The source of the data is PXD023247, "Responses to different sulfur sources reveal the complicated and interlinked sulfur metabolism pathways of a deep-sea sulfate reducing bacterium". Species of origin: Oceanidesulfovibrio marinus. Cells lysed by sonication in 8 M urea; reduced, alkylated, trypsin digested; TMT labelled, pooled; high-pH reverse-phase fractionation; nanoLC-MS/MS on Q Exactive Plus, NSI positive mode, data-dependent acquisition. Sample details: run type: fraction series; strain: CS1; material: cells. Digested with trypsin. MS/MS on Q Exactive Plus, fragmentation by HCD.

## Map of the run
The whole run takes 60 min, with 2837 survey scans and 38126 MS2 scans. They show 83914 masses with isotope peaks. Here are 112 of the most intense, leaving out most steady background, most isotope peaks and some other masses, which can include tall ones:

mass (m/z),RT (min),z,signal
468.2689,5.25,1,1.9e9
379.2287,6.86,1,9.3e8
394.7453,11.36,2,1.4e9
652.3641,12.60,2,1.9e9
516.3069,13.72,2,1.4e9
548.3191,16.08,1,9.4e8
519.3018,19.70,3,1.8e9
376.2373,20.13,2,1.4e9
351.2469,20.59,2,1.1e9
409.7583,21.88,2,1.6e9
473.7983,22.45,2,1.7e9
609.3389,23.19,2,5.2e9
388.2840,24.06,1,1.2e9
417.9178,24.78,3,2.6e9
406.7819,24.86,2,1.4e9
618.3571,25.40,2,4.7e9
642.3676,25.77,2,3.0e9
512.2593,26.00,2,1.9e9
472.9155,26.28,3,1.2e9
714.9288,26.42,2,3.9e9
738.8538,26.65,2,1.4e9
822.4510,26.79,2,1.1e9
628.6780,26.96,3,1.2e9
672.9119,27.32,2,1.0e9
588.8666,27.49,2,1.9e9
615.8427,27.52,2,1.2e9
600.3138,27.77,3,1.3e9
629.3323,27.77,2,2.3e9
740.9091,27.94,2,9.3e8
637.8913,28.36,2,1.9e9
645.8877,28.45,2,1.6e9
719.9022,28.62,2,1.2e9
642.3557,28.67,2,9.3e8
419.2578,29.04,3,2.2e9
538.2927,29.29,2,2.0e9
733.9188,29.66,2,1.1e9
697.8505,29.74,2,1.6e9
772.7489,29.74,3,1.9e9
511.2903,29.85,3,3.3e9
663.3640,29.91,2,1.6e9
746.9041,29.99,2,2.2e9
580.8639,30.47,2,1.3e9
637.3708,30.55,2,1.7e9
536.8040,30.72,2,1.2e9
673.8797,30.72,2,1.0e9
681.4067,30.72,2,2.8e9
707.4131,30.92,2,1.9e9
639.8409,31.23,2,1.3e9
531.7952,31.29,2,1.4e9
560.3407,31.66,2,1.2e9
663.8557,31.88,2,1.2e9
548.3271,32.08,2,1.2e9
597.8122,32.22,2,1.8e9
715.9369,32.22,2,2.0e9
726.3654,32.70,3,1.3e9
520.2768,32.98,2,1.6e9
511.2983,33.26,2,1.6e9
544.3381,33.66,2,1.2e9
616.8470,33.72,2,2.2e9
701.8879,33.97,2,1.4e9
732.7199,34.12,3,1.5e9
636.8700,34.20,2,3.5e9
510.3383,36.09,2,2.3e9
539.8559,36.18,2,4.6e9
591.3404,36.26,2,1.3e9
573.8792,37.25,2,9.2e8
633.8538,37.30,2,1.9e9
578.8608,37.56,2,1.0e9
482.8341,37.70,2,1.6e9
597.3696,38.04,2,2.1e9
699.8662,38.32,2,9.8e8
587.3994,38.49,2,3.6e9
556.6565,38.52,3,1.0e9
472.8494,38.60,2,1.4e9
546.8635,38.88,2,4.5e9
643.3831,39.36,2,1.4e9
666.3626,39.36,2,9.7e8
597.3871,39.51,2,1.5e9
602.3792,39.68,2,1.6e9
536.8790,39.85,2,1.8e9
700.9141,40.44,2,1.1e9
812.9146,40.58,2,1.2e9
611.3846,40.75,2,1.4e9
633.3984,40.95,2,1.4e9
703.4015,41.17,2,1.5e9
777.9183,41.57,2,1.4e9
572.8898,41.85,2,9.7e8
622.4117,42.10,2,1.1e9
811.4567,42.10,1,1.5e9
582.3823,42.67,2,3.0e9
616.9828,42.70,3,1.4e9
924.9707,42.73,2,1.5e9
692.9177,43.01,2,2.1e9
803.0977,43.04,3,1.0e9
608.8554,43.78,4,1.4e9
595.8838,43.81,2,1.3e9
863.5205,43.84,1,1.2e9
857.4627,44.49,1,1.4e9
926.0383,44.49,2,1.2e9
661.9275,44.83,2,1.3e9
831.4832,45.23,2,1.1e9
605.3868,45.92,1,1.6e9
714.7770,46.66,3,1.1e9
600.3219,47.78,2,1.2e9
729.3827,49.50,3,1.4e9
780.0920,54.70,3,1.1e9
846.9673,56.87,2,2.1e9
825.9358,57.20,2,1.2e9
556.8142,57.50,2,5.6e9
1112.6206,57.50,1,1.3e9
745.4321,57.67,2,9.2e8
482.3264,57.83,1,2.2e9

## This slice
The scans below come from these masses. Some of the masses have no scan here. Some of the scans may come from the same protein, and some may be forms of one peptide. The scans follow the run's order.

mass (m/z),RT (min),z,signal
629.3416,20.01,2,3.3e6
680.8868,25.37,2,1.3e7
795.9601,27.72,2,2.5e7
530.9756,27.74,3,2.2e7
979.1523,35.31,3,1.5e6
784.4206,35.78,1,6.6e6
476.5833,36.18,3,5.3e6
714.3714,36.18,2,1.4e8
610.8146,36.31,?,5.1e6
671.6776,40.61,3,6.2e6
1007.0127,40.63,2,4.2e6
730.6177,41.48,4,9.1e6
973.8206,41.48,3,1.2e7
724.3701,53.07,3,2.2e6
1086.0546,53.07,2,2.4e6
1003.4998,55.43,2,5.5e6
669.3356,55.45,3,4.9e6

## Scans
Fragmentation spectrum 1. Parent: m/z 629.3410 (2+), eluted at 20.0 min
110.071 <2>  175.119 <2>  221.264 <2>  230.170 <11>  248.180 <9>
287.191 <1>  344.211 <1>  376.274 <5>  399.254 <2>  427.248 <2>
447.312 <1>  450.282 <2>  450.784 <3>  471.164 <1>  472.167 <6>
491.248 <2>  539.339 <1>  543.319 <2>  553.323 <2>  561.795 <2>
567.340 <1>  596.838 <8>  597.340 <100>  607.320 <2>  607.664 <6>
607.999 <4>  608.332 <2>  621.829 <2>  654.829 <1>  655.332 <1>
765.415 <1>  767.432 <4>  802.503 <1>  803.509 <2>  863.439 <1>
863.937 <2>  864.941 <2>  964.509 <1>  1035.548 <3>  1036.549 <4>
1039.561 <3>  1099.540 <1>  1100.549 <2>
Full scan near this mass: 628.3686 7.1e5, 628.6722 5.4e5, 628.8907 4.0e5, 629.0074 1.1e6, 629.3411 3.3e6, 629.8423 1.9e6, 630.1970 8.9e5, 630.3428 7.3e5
Suggested sequence: (+229.16)-GGM(+15.99)PMYK(+229.16) (confidence 90%)
From: Glycosyltransferase family 2 protein (E8L03_05495, A0ABX6NDV1)
Fragment matches:
* 230.170 = cleaved tag
* 287.191 = b1
* 344.211 = b2
* 376.274 = y1
* 427.248 = b3-64
* 491.248 = b3
* 539.339 = y2
* 597.340 = precursor-64^2+
* 767.432 = y4

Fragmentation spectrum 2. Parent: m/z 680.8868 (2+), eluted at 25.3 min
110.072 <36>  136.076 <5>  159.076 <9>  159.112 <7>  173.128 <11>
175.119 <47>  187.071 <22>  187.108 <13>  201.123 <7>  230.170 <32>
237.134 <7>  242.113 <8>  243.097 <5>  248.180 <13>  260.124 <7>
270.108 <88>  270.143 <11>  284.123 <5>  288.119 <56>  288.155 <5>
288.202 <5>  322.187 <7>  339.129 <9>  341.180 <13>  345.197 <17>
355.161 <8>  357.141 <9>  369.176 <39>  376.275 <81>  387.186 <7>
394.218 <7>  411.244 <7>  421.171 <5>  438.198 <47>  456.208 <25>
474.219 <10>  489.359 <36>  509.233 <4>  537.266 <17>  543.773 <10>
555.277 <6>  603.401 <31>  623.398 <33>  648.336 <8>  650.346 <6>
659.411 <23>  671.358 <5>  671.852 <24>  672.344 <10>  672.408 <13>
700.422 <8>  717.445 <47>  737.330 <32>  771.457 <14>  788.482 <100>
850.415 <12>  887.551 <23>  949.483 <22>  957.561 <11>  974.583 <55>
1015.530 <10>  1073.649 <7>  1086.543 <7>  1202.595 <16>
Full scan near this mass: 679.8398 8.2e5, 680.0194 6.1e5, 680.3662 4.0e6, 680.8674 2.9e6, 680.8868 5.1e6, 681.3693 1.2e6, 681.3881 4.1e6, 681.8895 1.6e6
Suggested sequence: DATVSVANNLK(+229.16) (confidence 99%)
From: Glycosyltransferase family 2 protein (E8L03_05495, A0ABX6NDV1)
Fragment matches:
* 159.076 = a2
* 159.112 = int VS-28
* 173.128 = int TV-28
* 187.071 = b2
* 187.108 = int VS
* 201.123 = int TV
* 230.170 = cleaved tag
* 260.124 = a3
* 270.108 = b3-18
* 270.143 = int TVS-18
* 288.119 = b3
* 288.155 = int TVS
* 369.176 = b4-18
* 376.275 = y1
* 387.186 = b4
* 456.208 = b5-18
* 474.219 = b5
* 489.359 = y2
* 555.277 = b6-18
* 603.401 = y3
* 700.422 = y4-17
* 717.445 = y4
* 771.457 = y5-17
* 788.482 = y5
* 887.551 = y6
* 957.561 = y7-17
* 974.583 = y7
* 1073.649 = y8

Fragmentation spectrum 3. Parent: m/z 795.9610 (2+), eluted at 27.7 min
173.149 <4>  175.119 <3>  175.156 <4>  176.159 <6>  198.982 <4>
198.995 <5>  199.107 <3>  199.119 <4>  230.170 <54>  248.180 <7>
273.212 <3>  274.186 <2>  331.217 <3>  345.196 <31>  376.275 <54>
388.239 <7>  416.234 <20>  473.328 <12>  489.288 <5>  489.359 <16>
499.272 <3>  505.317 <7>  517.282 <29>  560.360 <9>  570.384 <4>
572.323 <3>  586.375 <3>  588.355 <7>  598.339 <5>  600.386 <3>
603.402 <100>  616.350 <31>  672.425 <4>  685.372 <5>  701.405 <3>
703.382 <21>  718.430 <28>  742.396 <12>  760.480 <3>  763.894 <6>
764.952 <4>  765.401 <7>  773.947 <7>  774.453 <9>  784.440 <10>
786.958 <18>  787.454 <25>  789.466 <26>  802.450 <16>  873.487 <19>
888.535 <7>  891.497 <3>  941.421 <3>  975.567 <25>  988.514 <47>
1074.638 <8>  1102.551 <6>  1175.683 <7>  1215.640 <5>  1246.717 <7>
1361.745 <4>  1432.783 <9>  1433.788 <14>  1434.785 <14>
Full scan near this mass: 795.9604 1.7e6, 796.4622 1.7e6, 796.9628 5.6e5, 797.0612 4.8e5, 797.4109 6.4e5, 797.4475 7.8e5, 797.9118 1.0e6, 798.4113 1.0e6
Relative to scan 2, the neutral mass is about 230.15 Da heavier. The peaks in common include scan 2's y1, y2 and y3.
Suggested sequence: (+229.16)-DATVSVAN(+0.98)NLK(+229.16) (confidence 99%)
From: Glycosyltransferase family 2 protein (E8L03_05495, A0ABX6NDV1)
Fragment matches:
* 230.170 = cleaved tag
* 345.196 = b1
* 376.275 = y1
* 388.239 = a2
* 416.234 = b2
* 489.288 = a3
* 489.359 = y2
* 499.272 = b3-18
* 517.282 = b3
* 586.375 = y3-17
* 588.355 = a4
* 598.339 = b4-18
* 603.402 = y3
* 616.350 = b4
* 685.372 = b5-18
* 701.405 = y4-17
* 703.382 = b5
* 718.430 = y4
* 774.453 = a6
* 784.440 = b6-18
* 786.958 = precursor-18^2+
* 787.454 = precursor-18^2+ isotope
* 789.466 = y5
* 802.450 = b6
* 873.487 = b7
* 888.535 = y6
* 975.567 = y7
* 988.514 = b8
* 1074.638 = y8
* 1102.551 = b9
* 1175.683 = y9
* 1215.640 = b10
* 1246.717 = y10

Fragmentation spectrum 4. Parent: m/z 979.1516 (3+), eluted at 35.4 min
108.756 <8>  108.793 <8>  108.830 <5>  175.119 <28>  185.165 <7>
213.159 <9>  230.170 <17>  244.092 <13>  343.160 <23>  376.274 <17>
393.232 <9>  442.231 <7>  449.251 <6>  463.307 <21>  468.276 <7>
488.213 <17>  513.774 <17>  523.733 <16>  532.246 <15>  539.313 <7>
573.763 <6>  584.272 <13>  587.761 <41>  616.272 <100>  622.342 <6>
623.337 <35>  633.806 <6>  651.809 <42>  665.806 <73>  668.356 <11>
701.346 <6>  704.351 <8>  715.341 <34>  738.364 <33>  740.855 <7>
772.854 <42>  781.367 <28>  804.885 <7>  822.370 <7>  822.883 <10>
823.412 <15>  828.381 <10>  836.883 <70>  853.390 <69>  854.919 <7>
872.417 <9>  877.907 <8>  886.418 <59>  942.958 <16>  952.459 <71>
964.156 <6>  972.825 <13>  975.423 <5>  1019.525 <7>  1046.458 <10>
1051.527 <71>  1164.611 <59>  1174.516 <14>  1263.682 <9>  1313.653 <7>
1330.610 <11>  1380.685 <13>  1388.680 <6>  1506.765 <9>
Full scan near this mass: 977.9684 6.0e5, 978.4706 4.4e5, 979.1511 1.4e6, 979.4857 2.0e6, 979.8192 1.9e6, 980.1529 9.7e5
Suggested sequence: (+229.16)-THAEC(+57.02)M(+15.99)AQGVVDQVIVVDDC(+57.02)SK(+229.16) (confidence 99%)
From: Glycosyltransferase family 2 protein (E8L03_05495, A0ABX6NDV1)
Fragment matches:
* 185.165 = int VI-28
* 213.159 = int VI
* 230.170 = cleaved tag
* 244.092 = int DQ
* 343.160 = int VDQ
* 376.274 = y1
* 442.231 = int VVDQ
* 463.307 = y2
* 468.276 = b2
* 488.213 = b6^2+
* 523.733 = b7^2+
* 539.313 = b3
* 587.761 = b8^2+
* 616.272 = b9^2+
* 623.337 = y3
* 665.806 = b10^2+
* 668.356 = b4
* 715.341 = b11^2+
* 738.364 = y4
* 772.854 = b12^2+
* 828.381 = b5
* 836.883 = b13^2+
* 853.390 = y5
* 877.907 = b14-17^2+
* 886.418 = b14^2+
* 942.958 = b15^2+
* 952.459 = y6
* 975.423 = b6
* 1046.458 = b7
* 1051.527 = y7
* 1164.611 = y8
* 1174.516 = b8
* 1263.682 = y9
* 1330.610 = b10
* 1506.765 = y11

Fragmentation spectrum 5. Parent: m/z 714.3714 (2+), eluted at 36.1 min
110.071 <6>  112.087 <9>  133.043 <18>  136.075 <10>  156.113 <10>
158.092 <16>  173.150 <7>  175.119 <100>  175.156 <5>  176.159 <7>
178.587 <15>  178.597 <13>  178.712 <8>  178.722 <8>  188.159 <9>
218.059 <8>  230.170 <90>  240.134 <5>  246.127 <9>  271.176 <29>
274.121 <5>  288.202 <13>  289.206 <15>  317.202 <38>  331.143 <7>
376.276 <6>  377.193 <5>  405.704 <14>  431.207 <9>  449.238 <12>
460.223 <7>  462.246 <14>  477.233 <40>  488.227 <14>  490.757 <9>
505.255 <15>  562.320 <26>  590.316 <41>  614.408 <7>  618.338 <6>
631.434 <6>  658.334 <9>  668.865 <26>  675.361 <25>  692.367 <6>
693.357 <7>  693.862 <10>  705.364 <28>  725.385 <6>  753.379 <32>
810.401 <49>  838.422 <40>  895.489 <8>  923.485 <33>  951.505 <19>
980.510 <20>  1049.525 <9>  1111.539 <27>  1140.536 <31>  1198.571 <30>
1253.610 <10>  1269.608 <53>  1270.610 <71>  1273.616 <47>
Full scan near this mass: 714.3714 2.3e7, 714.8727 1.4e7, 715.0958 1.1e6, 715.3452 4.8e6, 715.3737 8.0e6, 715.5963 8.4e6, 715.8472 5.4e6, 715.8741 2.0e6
Suggested sequence: (+229.16)-SC(+57.02)IYGLGC(+57.02)LR (confidence 99%)
From: Glycosyltransferase family 2 protein (E8L03_05495, A0ABX6NDV1)
Fragment matches:
* 112.087 = imm R-17
* 133.043 = imm C(cam)
* 136.075 = imm Y
* 158.092 = y1-17
* 175.119 = y1
* 218.059 = int GC(+57.02)
* 230.170 = cleaved tag
* 246.127 = int C(+57.02)I-28
* 271.176 = y2-17
* 274.121 = int C(+57.02)I
* 288.202 = y2
* 289.206 = a1
* 317.202 = b1
* 331.143 = int LGC(+57.02)
* 431.207 = y3-17
* 449.238 = a2
* 477.233 = b2
* 488.227 = y4-17
* 505.255 = y4
* 562.320 = a3
* 590.316 = b3
* 618.338 = y5
* 658.334 = y6-17
* 675.361 = y6
* 705.364 = precursor-18^2+
* 725.385 = a4
* 753.379 = b4
* 810.401 = b5
* 838.422 = y7
* 895.489 = a6
* 923.485 = b6
* 951.505 = y8
* 980.510 = b7
* 1111.539 = y9
* 1140.536 = b8
* 1253.610 = b9

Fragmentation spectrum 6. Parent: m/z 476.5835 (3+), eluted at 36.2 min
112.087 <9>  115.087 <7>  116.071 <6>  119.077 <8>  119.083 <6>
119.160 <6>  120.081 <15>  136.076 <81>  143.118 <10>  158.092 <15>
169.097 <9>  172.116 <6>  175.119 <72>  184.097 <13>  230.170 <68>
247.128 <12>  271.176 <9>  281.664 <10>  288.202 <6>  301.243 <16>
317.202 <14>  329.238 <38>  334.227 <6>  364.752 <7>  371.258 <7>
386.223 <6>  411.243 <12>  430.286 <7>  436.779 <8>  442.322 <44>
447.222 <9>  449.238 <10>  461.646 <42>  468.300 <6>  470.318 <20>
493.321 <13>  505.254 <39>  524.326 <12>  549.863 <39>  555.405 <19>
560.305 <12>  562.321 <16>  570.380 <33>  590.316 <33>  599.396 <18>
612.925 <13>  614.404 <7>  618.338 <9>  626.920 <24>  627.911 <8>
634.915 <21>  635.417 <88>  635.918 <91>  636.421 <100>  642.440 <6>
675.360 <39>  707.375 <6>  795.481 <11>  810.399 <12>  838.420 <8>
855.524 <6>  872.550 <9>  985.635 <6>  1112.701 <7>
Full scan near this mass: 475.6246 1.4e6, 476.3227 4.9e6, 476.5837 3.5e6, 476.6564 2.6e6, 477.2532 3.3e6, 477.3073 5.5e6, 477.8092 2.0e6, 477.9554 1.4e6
Same neutral mass as scan 5, at another charge and at about the same time. Shared peaks include that scan's b3, b5, y1, y2, y4, y5, y6 and y7.
Suggested sequence: (+229.16)-SC(+57.02)IYGLGC(+57.02)LR (confidence 98%)
From: Glycosyltransferase family 2 protein (E8L03_05495, A0ABX6NDV1)
Fragment matches:
* 112.087 = imm R-17
* 136.076 = imm Y
* 158.092 = y1-17
* 175.119 = y1
* 230.170 = cleaved tag
* 271.176 = y2-17
* 288.202 = y2
* 317.202 = b1
* 449.238 = a2
* 505.254 = y4
* 562.321 = a3
* 590.316 = b3
* 618.338 = y5
* 675.360 = y6
* 810.399 = b5
* 838.420 = y7

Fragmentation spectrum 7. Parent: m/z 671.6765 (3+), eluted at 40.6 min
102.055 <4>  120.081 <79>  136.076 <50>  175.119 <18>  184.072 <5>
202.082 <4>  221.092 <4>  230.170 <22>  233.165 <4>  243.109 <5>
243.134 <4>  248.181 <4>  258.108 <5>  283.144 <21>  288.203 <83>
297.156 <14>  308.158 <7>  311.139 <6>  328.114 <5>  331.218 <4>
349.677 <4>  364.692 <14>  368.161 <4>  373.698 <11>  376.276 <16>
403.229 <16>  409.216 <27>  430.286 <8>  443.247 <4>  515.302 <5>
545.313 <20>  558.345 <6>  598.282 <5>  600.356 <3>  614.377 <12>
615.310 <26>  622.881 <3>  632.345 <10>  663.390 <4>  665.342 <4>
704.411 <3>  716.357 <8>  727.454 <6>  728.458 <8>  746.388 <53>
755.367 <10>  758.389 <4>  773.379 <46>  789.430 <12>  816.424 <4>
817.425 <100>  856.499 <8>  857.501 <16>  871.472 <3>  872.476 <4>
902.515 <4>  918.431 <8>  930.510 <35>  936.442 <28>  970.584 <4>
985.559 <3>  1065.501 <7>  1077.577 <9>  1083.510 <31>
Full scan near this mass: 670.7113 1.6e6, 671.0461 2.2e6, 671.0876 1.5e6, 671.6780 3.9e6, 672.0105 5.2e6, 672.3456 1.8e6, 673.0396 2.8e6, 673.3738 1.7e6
Suggested sequence: (+229.16)-TVDSNAIFYGTPDDLR (confidence 99%)
From: Chromosomal replication initiator protein DnaA (E8L03_14455, A0ABX6NHH5)
Fragment matches:
* 120.081 = imm F
* 136.076 = imm Y
* 175.119 = y1
* 184.072 = int SN-18
* 202.082 = int SN
* 221.092 = int YG
* 230.170 = cleaved tag
* 283.144 = int FY-28
* 288.203 = y2
* 308.158 = y5^2+
* 311.139 = int FY
* 328.114 = int PDD
* 331.218 = b1
* 349.677 = y6-18^2+
* 368.161 = int FYG
* 403.229 = y3
* 430.286 = b2
* 545.313 = b3
* 598.282 = y5-17
* 615.310 = y5
* 632.345 = b4
* 716.357 = y6
* 746.388 = b5
* 755.367 = y7-18
* 773.379 = y7
* 789.430 = a6
* 817.425 = b6
* 902.515 = a7
* 918.431 = y8-18
* 930.510 = b7
* 936.442 = y8
* 1065.501 = y9-18
* 1077.577 = b8
* 1083.510 = y9

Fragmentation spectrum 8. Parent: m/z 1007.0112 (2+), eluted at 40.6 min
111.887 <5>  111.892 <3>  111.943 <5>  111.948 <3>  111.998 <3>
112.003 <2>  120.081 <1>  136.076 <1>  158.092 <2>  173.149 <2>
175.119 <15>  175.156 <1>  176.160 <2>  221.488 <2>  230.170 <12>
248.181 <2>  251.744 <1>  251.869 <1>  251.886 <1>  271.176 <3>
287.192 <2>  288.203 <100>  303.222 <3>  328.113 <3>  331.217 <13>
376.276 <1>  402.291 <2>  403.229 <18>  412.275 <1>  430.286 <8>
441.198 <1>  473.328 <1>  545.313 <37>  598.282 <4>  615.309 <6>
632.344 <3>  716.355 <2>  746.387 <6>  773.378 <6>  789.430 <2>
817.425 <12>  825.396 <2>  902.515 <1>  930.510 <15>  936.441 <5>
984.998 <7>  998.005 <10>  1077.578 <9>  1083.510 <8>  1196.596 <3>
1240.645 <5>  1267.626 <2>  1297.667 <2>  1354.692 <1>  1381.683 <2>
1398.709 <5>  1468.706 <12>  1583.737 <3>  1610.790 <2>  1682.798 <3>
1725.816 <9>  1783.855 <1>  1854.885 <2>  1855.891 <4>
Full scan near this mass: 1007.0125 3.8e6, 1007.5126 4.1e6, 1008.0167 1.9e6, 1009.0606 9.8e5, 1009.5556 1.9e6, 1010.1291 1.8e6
The same neutral mass as scan 7, at another charge and at about the same time. The peaks in common include scan 7's y1, y2, y3, y5, y6, y7, y8 and y9.
Suggested sequence: (+229.16)-TVDSNAIFYGTPDDLR (confidence 99%)
From: Chromosomal replication initiator protein DnaA (E8L03_14455, A0ABX6NHH5)
Fragment matches:
* 120.081 = imm F
* 136.076 = imm Y
* 158.092 = y1-17
* 175.119 = y1
* 230.170 = cleaved tag
* 271.176 = y2-17
* 288.203 = y2
* 303.222 = a1
* 328.113 = int PDD
* 331.217 = b1
* 402.291 = a2
* 403.229 = y3
* 412.275 = b2-18
* 430.286 = b2
* 441.198 = int PDDL
* 545.313 = b3
* 598.282 = y5-17
* 615.309 = y5
* 632.344 = b4
* 716.355 = y6
* 746.387 = b5
* 773.378 = y7
* 789.430 = a6
* 817.425 = b6
* 902.515 = a7
* 930.510 = b7
* 936.441 = y8
* 998.005 = precursor-18^2+
* 1077.578 = b8
* 1083.510 = y9
* 1196.596 = y10
* 1240.645 = b9
* 1267.626 = y11
* 1297.667 = b10
* 1381.683 = y12
* 1398.709 = b11
* 1468.706 = y13
* 1583.737 = y14
* 1610.790 = b13
* 1682.798 = y15
* 1725.816 = b14

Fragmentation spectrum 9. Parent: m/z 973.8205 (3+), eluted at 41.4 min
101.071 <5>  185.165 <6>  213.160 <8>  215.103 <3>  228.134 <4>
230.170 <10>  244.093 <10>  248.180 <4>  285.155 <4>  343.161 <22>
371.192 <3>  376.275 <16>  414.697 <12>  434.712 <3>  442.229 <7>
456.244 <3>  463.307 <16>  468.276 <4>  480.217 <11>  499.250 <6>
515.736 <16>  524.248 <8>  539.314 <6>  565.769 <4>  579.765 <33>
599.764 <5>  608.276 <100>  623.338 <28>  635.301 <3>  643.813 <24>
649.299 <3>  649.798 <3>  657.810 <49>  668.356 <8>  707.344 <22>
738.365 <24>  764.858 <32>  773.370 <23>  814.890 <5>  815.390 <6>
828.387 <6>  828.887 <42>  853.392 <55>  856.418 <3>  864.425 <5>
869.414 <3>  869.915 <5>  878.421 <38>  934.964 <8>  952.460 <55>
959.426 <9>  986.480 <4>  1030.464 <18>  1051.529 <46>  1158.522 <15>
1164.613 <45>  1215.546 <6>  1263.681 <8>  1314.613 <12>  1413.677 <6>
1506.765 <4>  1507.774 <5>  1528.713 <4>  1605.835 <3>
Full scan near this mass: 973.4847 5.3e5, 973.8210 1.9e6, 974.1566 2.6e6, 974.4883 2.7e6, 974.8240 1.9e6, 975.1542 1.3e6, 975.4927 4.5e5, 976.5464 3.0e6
Against scan 4, this peptide measures about 15.99 Da lighter. Shared peaks include that scan's y3, y4, y5, y6, y7, y8, y9 and y11. Moved by the same mass, divided by the ion's charge: scan 4's b6 to 959.426, b6^2+ to 480.217, b7 to 1030.464, b7^2+ to 515.736, b8 to 1158.522.
Suggested sequence: (+229.16)-THAEC(+57.02)MAQGVVDQVIVVDDC(+57.02)SK(+229.16) (confidence 99%)
From: Glycosyltransferase family 2 protein (E8L03_05495, A0ABX6NDV1)
Fragment matches:
* 101.071 = imm Q
* 185.165 = int VI-28
* 213.160 = int VI
* 215.103 = int VD
* 228.134 = int QV
* 230.170 = cleaved tag
* 244.093 = int DQ
* 285.155 = int QGV
* 343.161 = int VDQ
* 371.192 = int GVVD
* 376.275 = y1
* 414.697 = b5^2+
* 442.229 = int VVDQ
* 456.244 = int DQVI
* 463.307 = y2
* 468.276 = b2
* 480.217 = b6^2+
* 515.736 = b7^2+
* 539.314 = b3
* 579.765 = b8^2+
* 599.764 = b9-17^2+
* 608.276 = b9^2+
* 623.338 = y3
* 649.299 = b10-17^2+
* 649.798 = b10-17^2+ isotope
* 657.810 = b10^2+
* 668.356 = b4
* 707.344 = b11^2+
* 738.365 = y4
* 764.858 = b12^2+
* 828.387 = b5
* 828.887 = b13^2+
* 853.392 = y5
* 869.414 = b14-18^2+
* 869.915 = b14-17^2+
* 878.421 = b14^2+
* 934.964 = b15^2+
* 952.460 = y6
* 959.426 = b6
* 1030.464 = b7
* 1051.529 = y7
* 1158.522 = b8
* 1164.613 = y8
* 1215.546 = b9
* 1263.681 = y9
* 1314.613 = b10
* 1413.677 = b11
* 1506.765 = y11
* 1507.774 = y11 isotope
* 1528.713 = b12
* 1605.835 = y12

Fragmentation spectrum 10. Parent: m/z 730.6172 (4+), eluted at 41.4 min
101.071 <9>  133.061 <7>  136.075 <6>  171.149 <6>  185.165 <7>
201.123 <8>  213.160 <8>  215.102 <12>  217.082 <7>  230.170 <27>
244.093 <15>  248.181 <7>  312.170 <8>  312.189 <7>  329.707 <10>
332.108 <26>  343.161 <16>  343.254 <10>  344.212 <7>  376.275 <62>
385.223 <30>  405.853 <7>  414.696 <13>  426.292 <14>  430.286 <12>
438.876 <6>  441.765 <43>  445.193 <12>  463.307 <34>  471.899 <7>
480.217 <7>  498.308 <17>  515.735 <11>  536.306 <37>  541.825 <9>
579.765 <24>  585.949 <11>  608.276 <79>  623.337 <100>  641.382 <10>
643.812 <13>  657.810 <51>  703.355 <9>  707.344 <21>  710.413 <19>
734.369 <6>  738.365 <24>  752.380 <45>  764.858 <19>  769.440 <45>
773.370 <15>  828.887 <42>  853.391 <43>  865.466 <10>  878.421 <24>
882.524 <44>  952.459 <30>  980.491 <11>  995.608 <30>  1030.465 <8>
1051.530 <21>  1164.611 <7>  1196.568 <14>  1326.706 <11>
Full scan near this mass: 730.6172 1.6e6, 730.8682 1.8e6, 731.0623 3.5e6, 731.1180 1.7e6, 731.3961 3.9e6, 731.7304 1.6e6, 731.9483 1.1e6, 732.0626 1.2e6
The same neutral mass as scan 9, at another charge and at about the same time. The peaks in common include that scan's y1, y2, y3, y4, y5, y6, y7 and y8.
Suggested sequence: (+229.16)-THAEC(+57.02)MAQGVVDQVIVVDDC(+57.02)SK(+229.16) (confidence 99%)
From: Glycosyltransferase family 2 protein (E8L03_05495, A0ABX6NDV1)
Fragment matches:
* 101.071 = imm Q
* 185.165 = int VI-28
* 213.160 = int VI
* 215.102 = int VD
* 230.170 = cleaved tag
* 244.093 = int DQ
* 312.170 = y3^2+
* 343.161 = int VDQ
* 376.275 = y1
* 414.696 = b5^2+
* 463.307 = y2
* 480.217 = b6^2+
* 515.735 = b7^2+
* 579.765 = b8^2+
* 608.276 = b9^2+
* 623.337 = y3
* 657.810 = b10^2+
* 707.344 = b11^2+
* 738.365 = y4
* 764.858 = b12^2+
* 828.887 = b13^2+
* 853.391 = y5
* 878.421 = b14^2+
* 952.459 = y6
* 1030.465 = b7
* 1051.530 = y7
* 1164.611 = y8

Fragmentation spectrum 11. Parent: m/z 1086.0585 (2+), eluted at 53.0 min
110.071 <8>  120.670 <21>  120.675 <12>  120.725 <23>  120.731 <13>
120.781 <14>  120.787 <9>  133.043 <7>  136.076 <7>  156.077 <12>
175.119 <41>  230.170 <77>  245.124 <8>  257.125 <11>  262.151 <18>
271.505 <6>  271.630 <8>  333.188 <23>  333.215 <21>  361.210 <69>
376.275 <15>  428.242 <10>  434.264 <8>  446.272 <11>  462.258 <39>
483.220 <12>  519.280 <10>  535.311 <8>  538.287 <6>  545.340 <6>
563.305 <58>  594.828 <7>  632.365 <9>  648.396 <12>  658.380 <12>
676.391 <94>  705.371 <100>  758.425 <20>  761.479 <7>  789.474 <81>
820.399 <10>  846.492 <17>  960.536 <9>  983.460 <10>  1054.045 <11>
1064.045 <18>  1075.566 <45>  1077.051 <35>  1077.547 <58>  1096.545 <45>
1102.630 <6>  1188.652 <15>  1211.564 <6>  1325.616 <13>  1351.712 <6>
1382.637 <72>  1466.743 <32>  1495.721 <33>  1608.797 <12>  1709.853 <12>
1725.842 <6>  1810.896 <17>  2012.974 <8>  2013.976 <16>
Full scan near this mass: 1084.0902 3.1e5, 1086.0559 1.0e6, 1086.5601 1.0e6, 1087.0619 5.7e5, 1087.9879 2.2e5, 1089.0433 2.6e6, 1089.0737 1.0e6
Suggested sequence: (+229.16)-MTTLIGNDLYDC(+57.02)VLASR (confidence 99%)
From: Glycosyltransferase family 2 protein (E8L03_05495, A0ABX6NDV1)
Fragment matches:
* 133.043 = imm C(cam)
* 136.076 = imm Y
* 175.119 = y1
* 230.170 = cleaved tag
* 245.124 = y2-17
* 262.151 = y2
* 333.188 = y3
* 333.215 = a1
* 361.210 = b1
* 434.264 = a2
* 446.272 = y4
* 462.258 = b2
* 535.311 = a3
* 545.340 = y5
* 563.305 = b3
* 648.396 = a4
* 658.380 = b4-18
* 676.391 = b4
* 705.371 = y6
* 761.479 = a5
* 789.474 = b5
* 820.399 = y7
* 846.492 = b6
* 960.536 = b7
* 983.460 = y8
* 1075.566 = b8
* 1077.051 = precursor-18^2+
* 1077.547 = precursor-17^2+
* 1096.545 = y9
* 1188.652 = b9
* 1211.564 = y10
* 1325.616 = y11
* 1351.712 = b10
* 1382.637 = y12
* 1466.743 = b11
* 1495.721 = y13
* 1608.797 = y14
* 1709.853 = y15
* 1725.842 = b13
* 1810.896 = y16

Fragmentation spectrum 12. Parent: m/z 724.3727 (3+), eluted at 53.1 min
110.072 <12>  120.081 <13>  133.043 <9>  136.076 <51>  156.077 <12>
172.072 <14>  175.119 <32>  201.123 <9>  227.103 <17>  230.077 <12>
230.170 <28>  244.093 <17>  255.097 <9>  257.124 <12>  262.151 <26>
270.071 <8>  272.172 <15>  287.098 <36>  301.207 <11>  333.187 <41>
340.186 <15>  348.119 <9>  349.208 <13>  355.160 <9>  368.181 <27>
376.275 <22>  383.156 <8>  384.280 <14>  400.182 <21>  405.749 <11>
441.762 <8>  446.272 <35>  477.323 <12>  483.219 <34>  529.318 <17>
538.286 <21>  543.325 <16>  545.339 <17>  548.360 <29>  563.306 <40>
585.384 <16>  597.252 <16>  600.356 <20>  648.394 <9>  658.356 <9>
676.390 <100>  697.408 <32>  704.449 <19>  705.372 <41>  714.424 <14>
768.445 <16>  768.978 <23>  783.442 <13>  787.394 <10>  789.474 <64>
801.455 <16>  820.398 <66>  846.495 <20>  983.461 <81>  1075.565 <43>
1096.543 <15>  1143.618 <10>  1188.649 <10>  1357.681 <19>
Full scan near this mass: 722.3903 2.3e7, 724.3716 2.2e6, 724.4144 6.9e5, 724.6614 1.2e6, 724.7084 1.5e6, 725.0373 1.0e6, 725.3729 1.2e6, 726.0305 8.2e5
Same neutral mass as scan 11, at another charge and at about the same time. The peaks in common include scan 11's y2, y3, y4, y5, y6, y7, y8 and y9.
Suggested sequence: (+229.16)-MTTLIGNDLYDC(+57.02)VLASR (confidence 99%)
From: Glycosyltransferase family 2 protein (E8L03_05495, A0ABX6NDV1)
Fragment matches:
* 133.043 = imm C(cam)
* 136.076 = imm Y
* 172.072 = int GN
* 175.119 = y1
* 230.077 = int ND
* 230.170 = cleaved tag
* 262.151 = y2
* 287.098 = int GND
* 333.187 = y3
* 400.182 = int IGND
* 446.272 = y4
* 545.339 = y5
* 563.306 = b3
* 648.394 = a4
* 676.390 = b4
* 705.372 = y6
* 789.474 = b5
* 820.398 = y7
* 846.495 = b6
* 983.461 = y8
* 1075.565 = b8
* 1096.543 = y9
* 1188.649 = b9

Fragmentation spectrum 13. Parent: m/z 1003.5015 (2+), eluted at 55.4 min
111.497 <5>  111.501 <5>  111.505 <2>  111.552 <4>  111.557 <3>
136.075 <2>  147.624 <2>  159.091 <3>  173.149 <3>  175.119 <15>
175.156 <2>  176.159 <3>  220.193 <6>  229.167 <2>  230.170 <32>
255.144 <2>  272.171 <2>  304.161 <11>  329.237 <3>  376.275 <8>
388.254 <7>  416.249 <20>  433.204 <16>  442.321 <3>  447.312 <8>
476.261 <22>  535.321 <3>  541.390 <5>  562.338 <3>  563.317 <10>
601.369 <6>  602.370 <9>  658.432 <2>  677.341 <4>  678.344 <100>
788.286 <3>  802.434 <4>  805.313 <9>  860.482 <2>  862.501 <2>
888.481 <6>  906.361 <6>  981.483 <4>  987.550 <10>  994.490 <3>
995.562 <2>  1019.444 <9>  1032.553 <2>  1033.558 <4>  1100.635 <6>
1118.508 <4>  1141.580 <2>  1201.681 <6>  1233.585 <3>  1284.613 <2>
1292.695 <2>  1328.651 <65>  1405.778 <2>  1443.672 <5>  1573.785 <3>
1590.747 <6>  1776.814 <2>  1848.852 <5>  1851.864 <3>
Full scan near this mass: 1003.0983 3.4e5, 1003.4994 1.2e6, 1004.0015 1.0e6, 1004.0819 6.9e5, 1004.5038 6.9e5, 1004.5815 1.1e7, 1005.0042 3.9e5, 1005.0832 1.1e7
Suggested sequence: (+229.16)-WFDPLVITPC(+57.02)DEER (confidence 99%)
From: Chromosomal replication initiator protein DnaA (E8L03_14455, A0ABX6NHH5)
Fragment matches:
* 159.091 = imm W
* 175.119 = y1
* 230.170 = cleaved tag
* 304.161 = y2
* 388.254 = a1
* 416.249 = b1
* 433.204 = y3
* 535.321 = a2
* 563.317 = b2
* 678.344 = b3
* 788.286 = y6-17
* 805.313 = y6
* 860.482 = a5
* 888.481 = b5
* 906.361 = y7
* 987.550 = b6
* 994.490 = precursor-18^2+
* 1019.444 = y8
* 1100.635 = b7
* 1118.508 = y9
* 1201.681 = b8
* 1328.651 = y11
* 1443.672 = y12
* 1573.785 = b11
* 1590.747 = y13

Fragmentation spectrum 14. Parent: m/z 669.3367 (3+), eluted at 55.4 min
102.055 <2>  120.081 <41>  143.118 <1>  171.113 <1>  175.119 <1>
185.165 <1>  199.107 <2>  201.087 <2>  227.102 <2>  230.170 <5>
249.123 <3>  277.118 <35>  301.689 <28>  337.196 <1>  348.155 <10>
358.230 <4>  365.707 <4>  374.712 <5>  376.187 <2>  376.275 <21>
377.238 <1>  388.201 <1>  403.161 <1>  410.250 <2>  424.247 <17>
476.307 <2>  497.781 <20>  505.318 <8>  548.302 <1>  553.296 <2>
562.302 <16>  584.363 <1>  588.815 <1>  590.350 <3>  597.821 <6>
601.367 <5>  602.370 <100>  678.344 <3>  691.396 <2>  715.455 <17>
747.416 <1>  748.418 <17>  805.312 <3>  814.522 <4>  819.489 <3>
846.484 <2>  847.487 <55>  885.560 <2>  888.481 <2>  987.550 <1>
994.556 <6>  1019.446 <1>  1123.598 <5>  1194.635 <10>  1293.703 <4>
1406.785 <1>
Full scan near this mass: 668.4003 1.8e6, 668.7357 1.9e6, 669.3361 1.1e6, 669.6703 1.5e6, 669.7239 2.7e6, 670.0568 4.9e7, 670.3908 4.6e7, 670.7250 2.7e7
Same neutral mass as scan 13, in a different charge state and at about the same time. Recurring here: scan 13's b3, b5, b6, y1, y6 and y8.
Suggested sequence: (+229.16)-WFDPLVITPC(+57.02)DEER (confidence 90%)
From: Chromosomal replication initiator protein DnaA (E8L03_14455, A0ABX6NHH5)
Fragment matches:
* 102.055 = imm E
* 120.081 = imm F
* 175.119 = y1
* 230.170 = cleaved tag
* 403.161 = y6^2+
* 678.344 = b3
* 805.312 = y6
* 888.481 = b5
* 987.550 = b6
* 1019.446 = y8
Another precursor seems to contribute: (+229.16)-FVNTGVFEAVLPEK(+229.16) [z=3] - y1 376.275, b2 476.307, y2 505.318, b3 590.350, y3 602.370, b4 691.396, y4 715.455, b5 748.418, y5 814.522, b6 847.487, y6 885.560, b7 994.556, b8 1123.598, b9 1194.635, b10 1293.703, b11 1406.785

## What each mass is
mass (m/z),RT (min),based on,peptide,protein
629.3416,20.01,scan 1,(+229.16)-GGM(+15.99)PMYK(+229.16),Glycosyltransferase family 2 protein (A0ABX6NDV1)
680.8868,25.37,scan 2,DATVSVANNLK(+229.16),Glycosyltransferase family 2 protein (A0ABX6NDV1)
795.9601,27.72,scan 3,(+229.16)-DATVSVAN(+0.98)NLK(+229.16),Glycosyltransferase family 2 protein (A0ABX6NDV1)
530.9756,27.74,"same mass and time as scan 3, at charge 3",(+229.16)-DATVSVAN(+0.98)NLK(+229.16),Glycosyltransferase family 2 protein (A0ABX6NDV1)
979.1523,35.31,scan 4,(+229.16)-THAEC(+57.02)M(+15.99)AQGVVDQVIVVDDC(+57.02)SK(+229.16),Glycosyltransferase family 2 protein (A0ABX6NDV1)
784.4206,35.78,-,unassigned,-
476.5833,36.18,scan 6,(+229.16)-SC(+57.02)IYGLGC(+57.02)LR,Glycosyltransferase family 2 protein (A0ABX6NDV1)
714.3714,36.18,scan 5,(+229.16)-SC(+57.02)IYGLGC(+57.02)LR,Glycosyltransferase family 2 protein (A0ABX6NDV1)
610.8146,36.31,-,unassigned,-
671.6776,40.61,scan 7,(+229.16)-TVDSNAIFYGTPDDLR,Chromosomal replication initiator protein DnaA (A0ABX6NHH5)
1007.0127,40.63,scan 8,(+229.16)-TVDSNAIFYGTPDDLR,Chromosomal replication initiator protein DnaA (A0ABX6NHH5)
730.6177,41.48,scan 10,(+229.16)-THAEC(+57.02)MAQGVVDQVIVVDDC(+57.02)SK(+229.16),Glycosyltransferase family 2 protein (A0ABX6NDV1)
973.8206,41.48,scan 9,(+229.16)-THAEC(+57.02)MAQGVVDQVIVVDDC(+57.02)SK(+229.16),Glycosyltransferase family 2 protein (A0ABX6NDV1)
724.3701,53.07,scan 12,(+229.16)-MTTLIGNDLYDC(+57.02)VLASR,Glycosyltransferase family 2 protein (A0ABX6NDV1)
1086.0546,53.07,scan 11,(+229.16)-MTTLIGNDLYDC(+57.02)VLASR,Glycosyltransferase family 2 protein (A0ABX6NDV1)
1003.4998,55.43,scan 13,(+229.16)-WFDPLVITPC(+57.02)DEER,Chromosomal replication initiator protein DnaA (A0ABX6NHH5)
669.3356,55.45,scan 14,(+229.16)-WFDPLVITPC(+57.02)DEER,Chromosomal replication initiator protein DnaA (A0ABX6NHH5)

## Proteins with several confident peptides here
- Scans 1, 2, 3, 4, 5, 6, 9, 10, 11 and 12: 5 peptides of Glycosyltransferase family 2 protein (E8L03_05495, A0ABX6NDV1). These scans cover residues 23-55, 104-120, 129-135 and 219-228 of its 260 residues.
- Scans 7, 8, 13 and 14: 2 peptides of Chromosomal replication initiator protein DnaA (E8L03_14455, A0ABX6NHH5). These scans cover residues 21-34 and 158-173 of its 426 residues.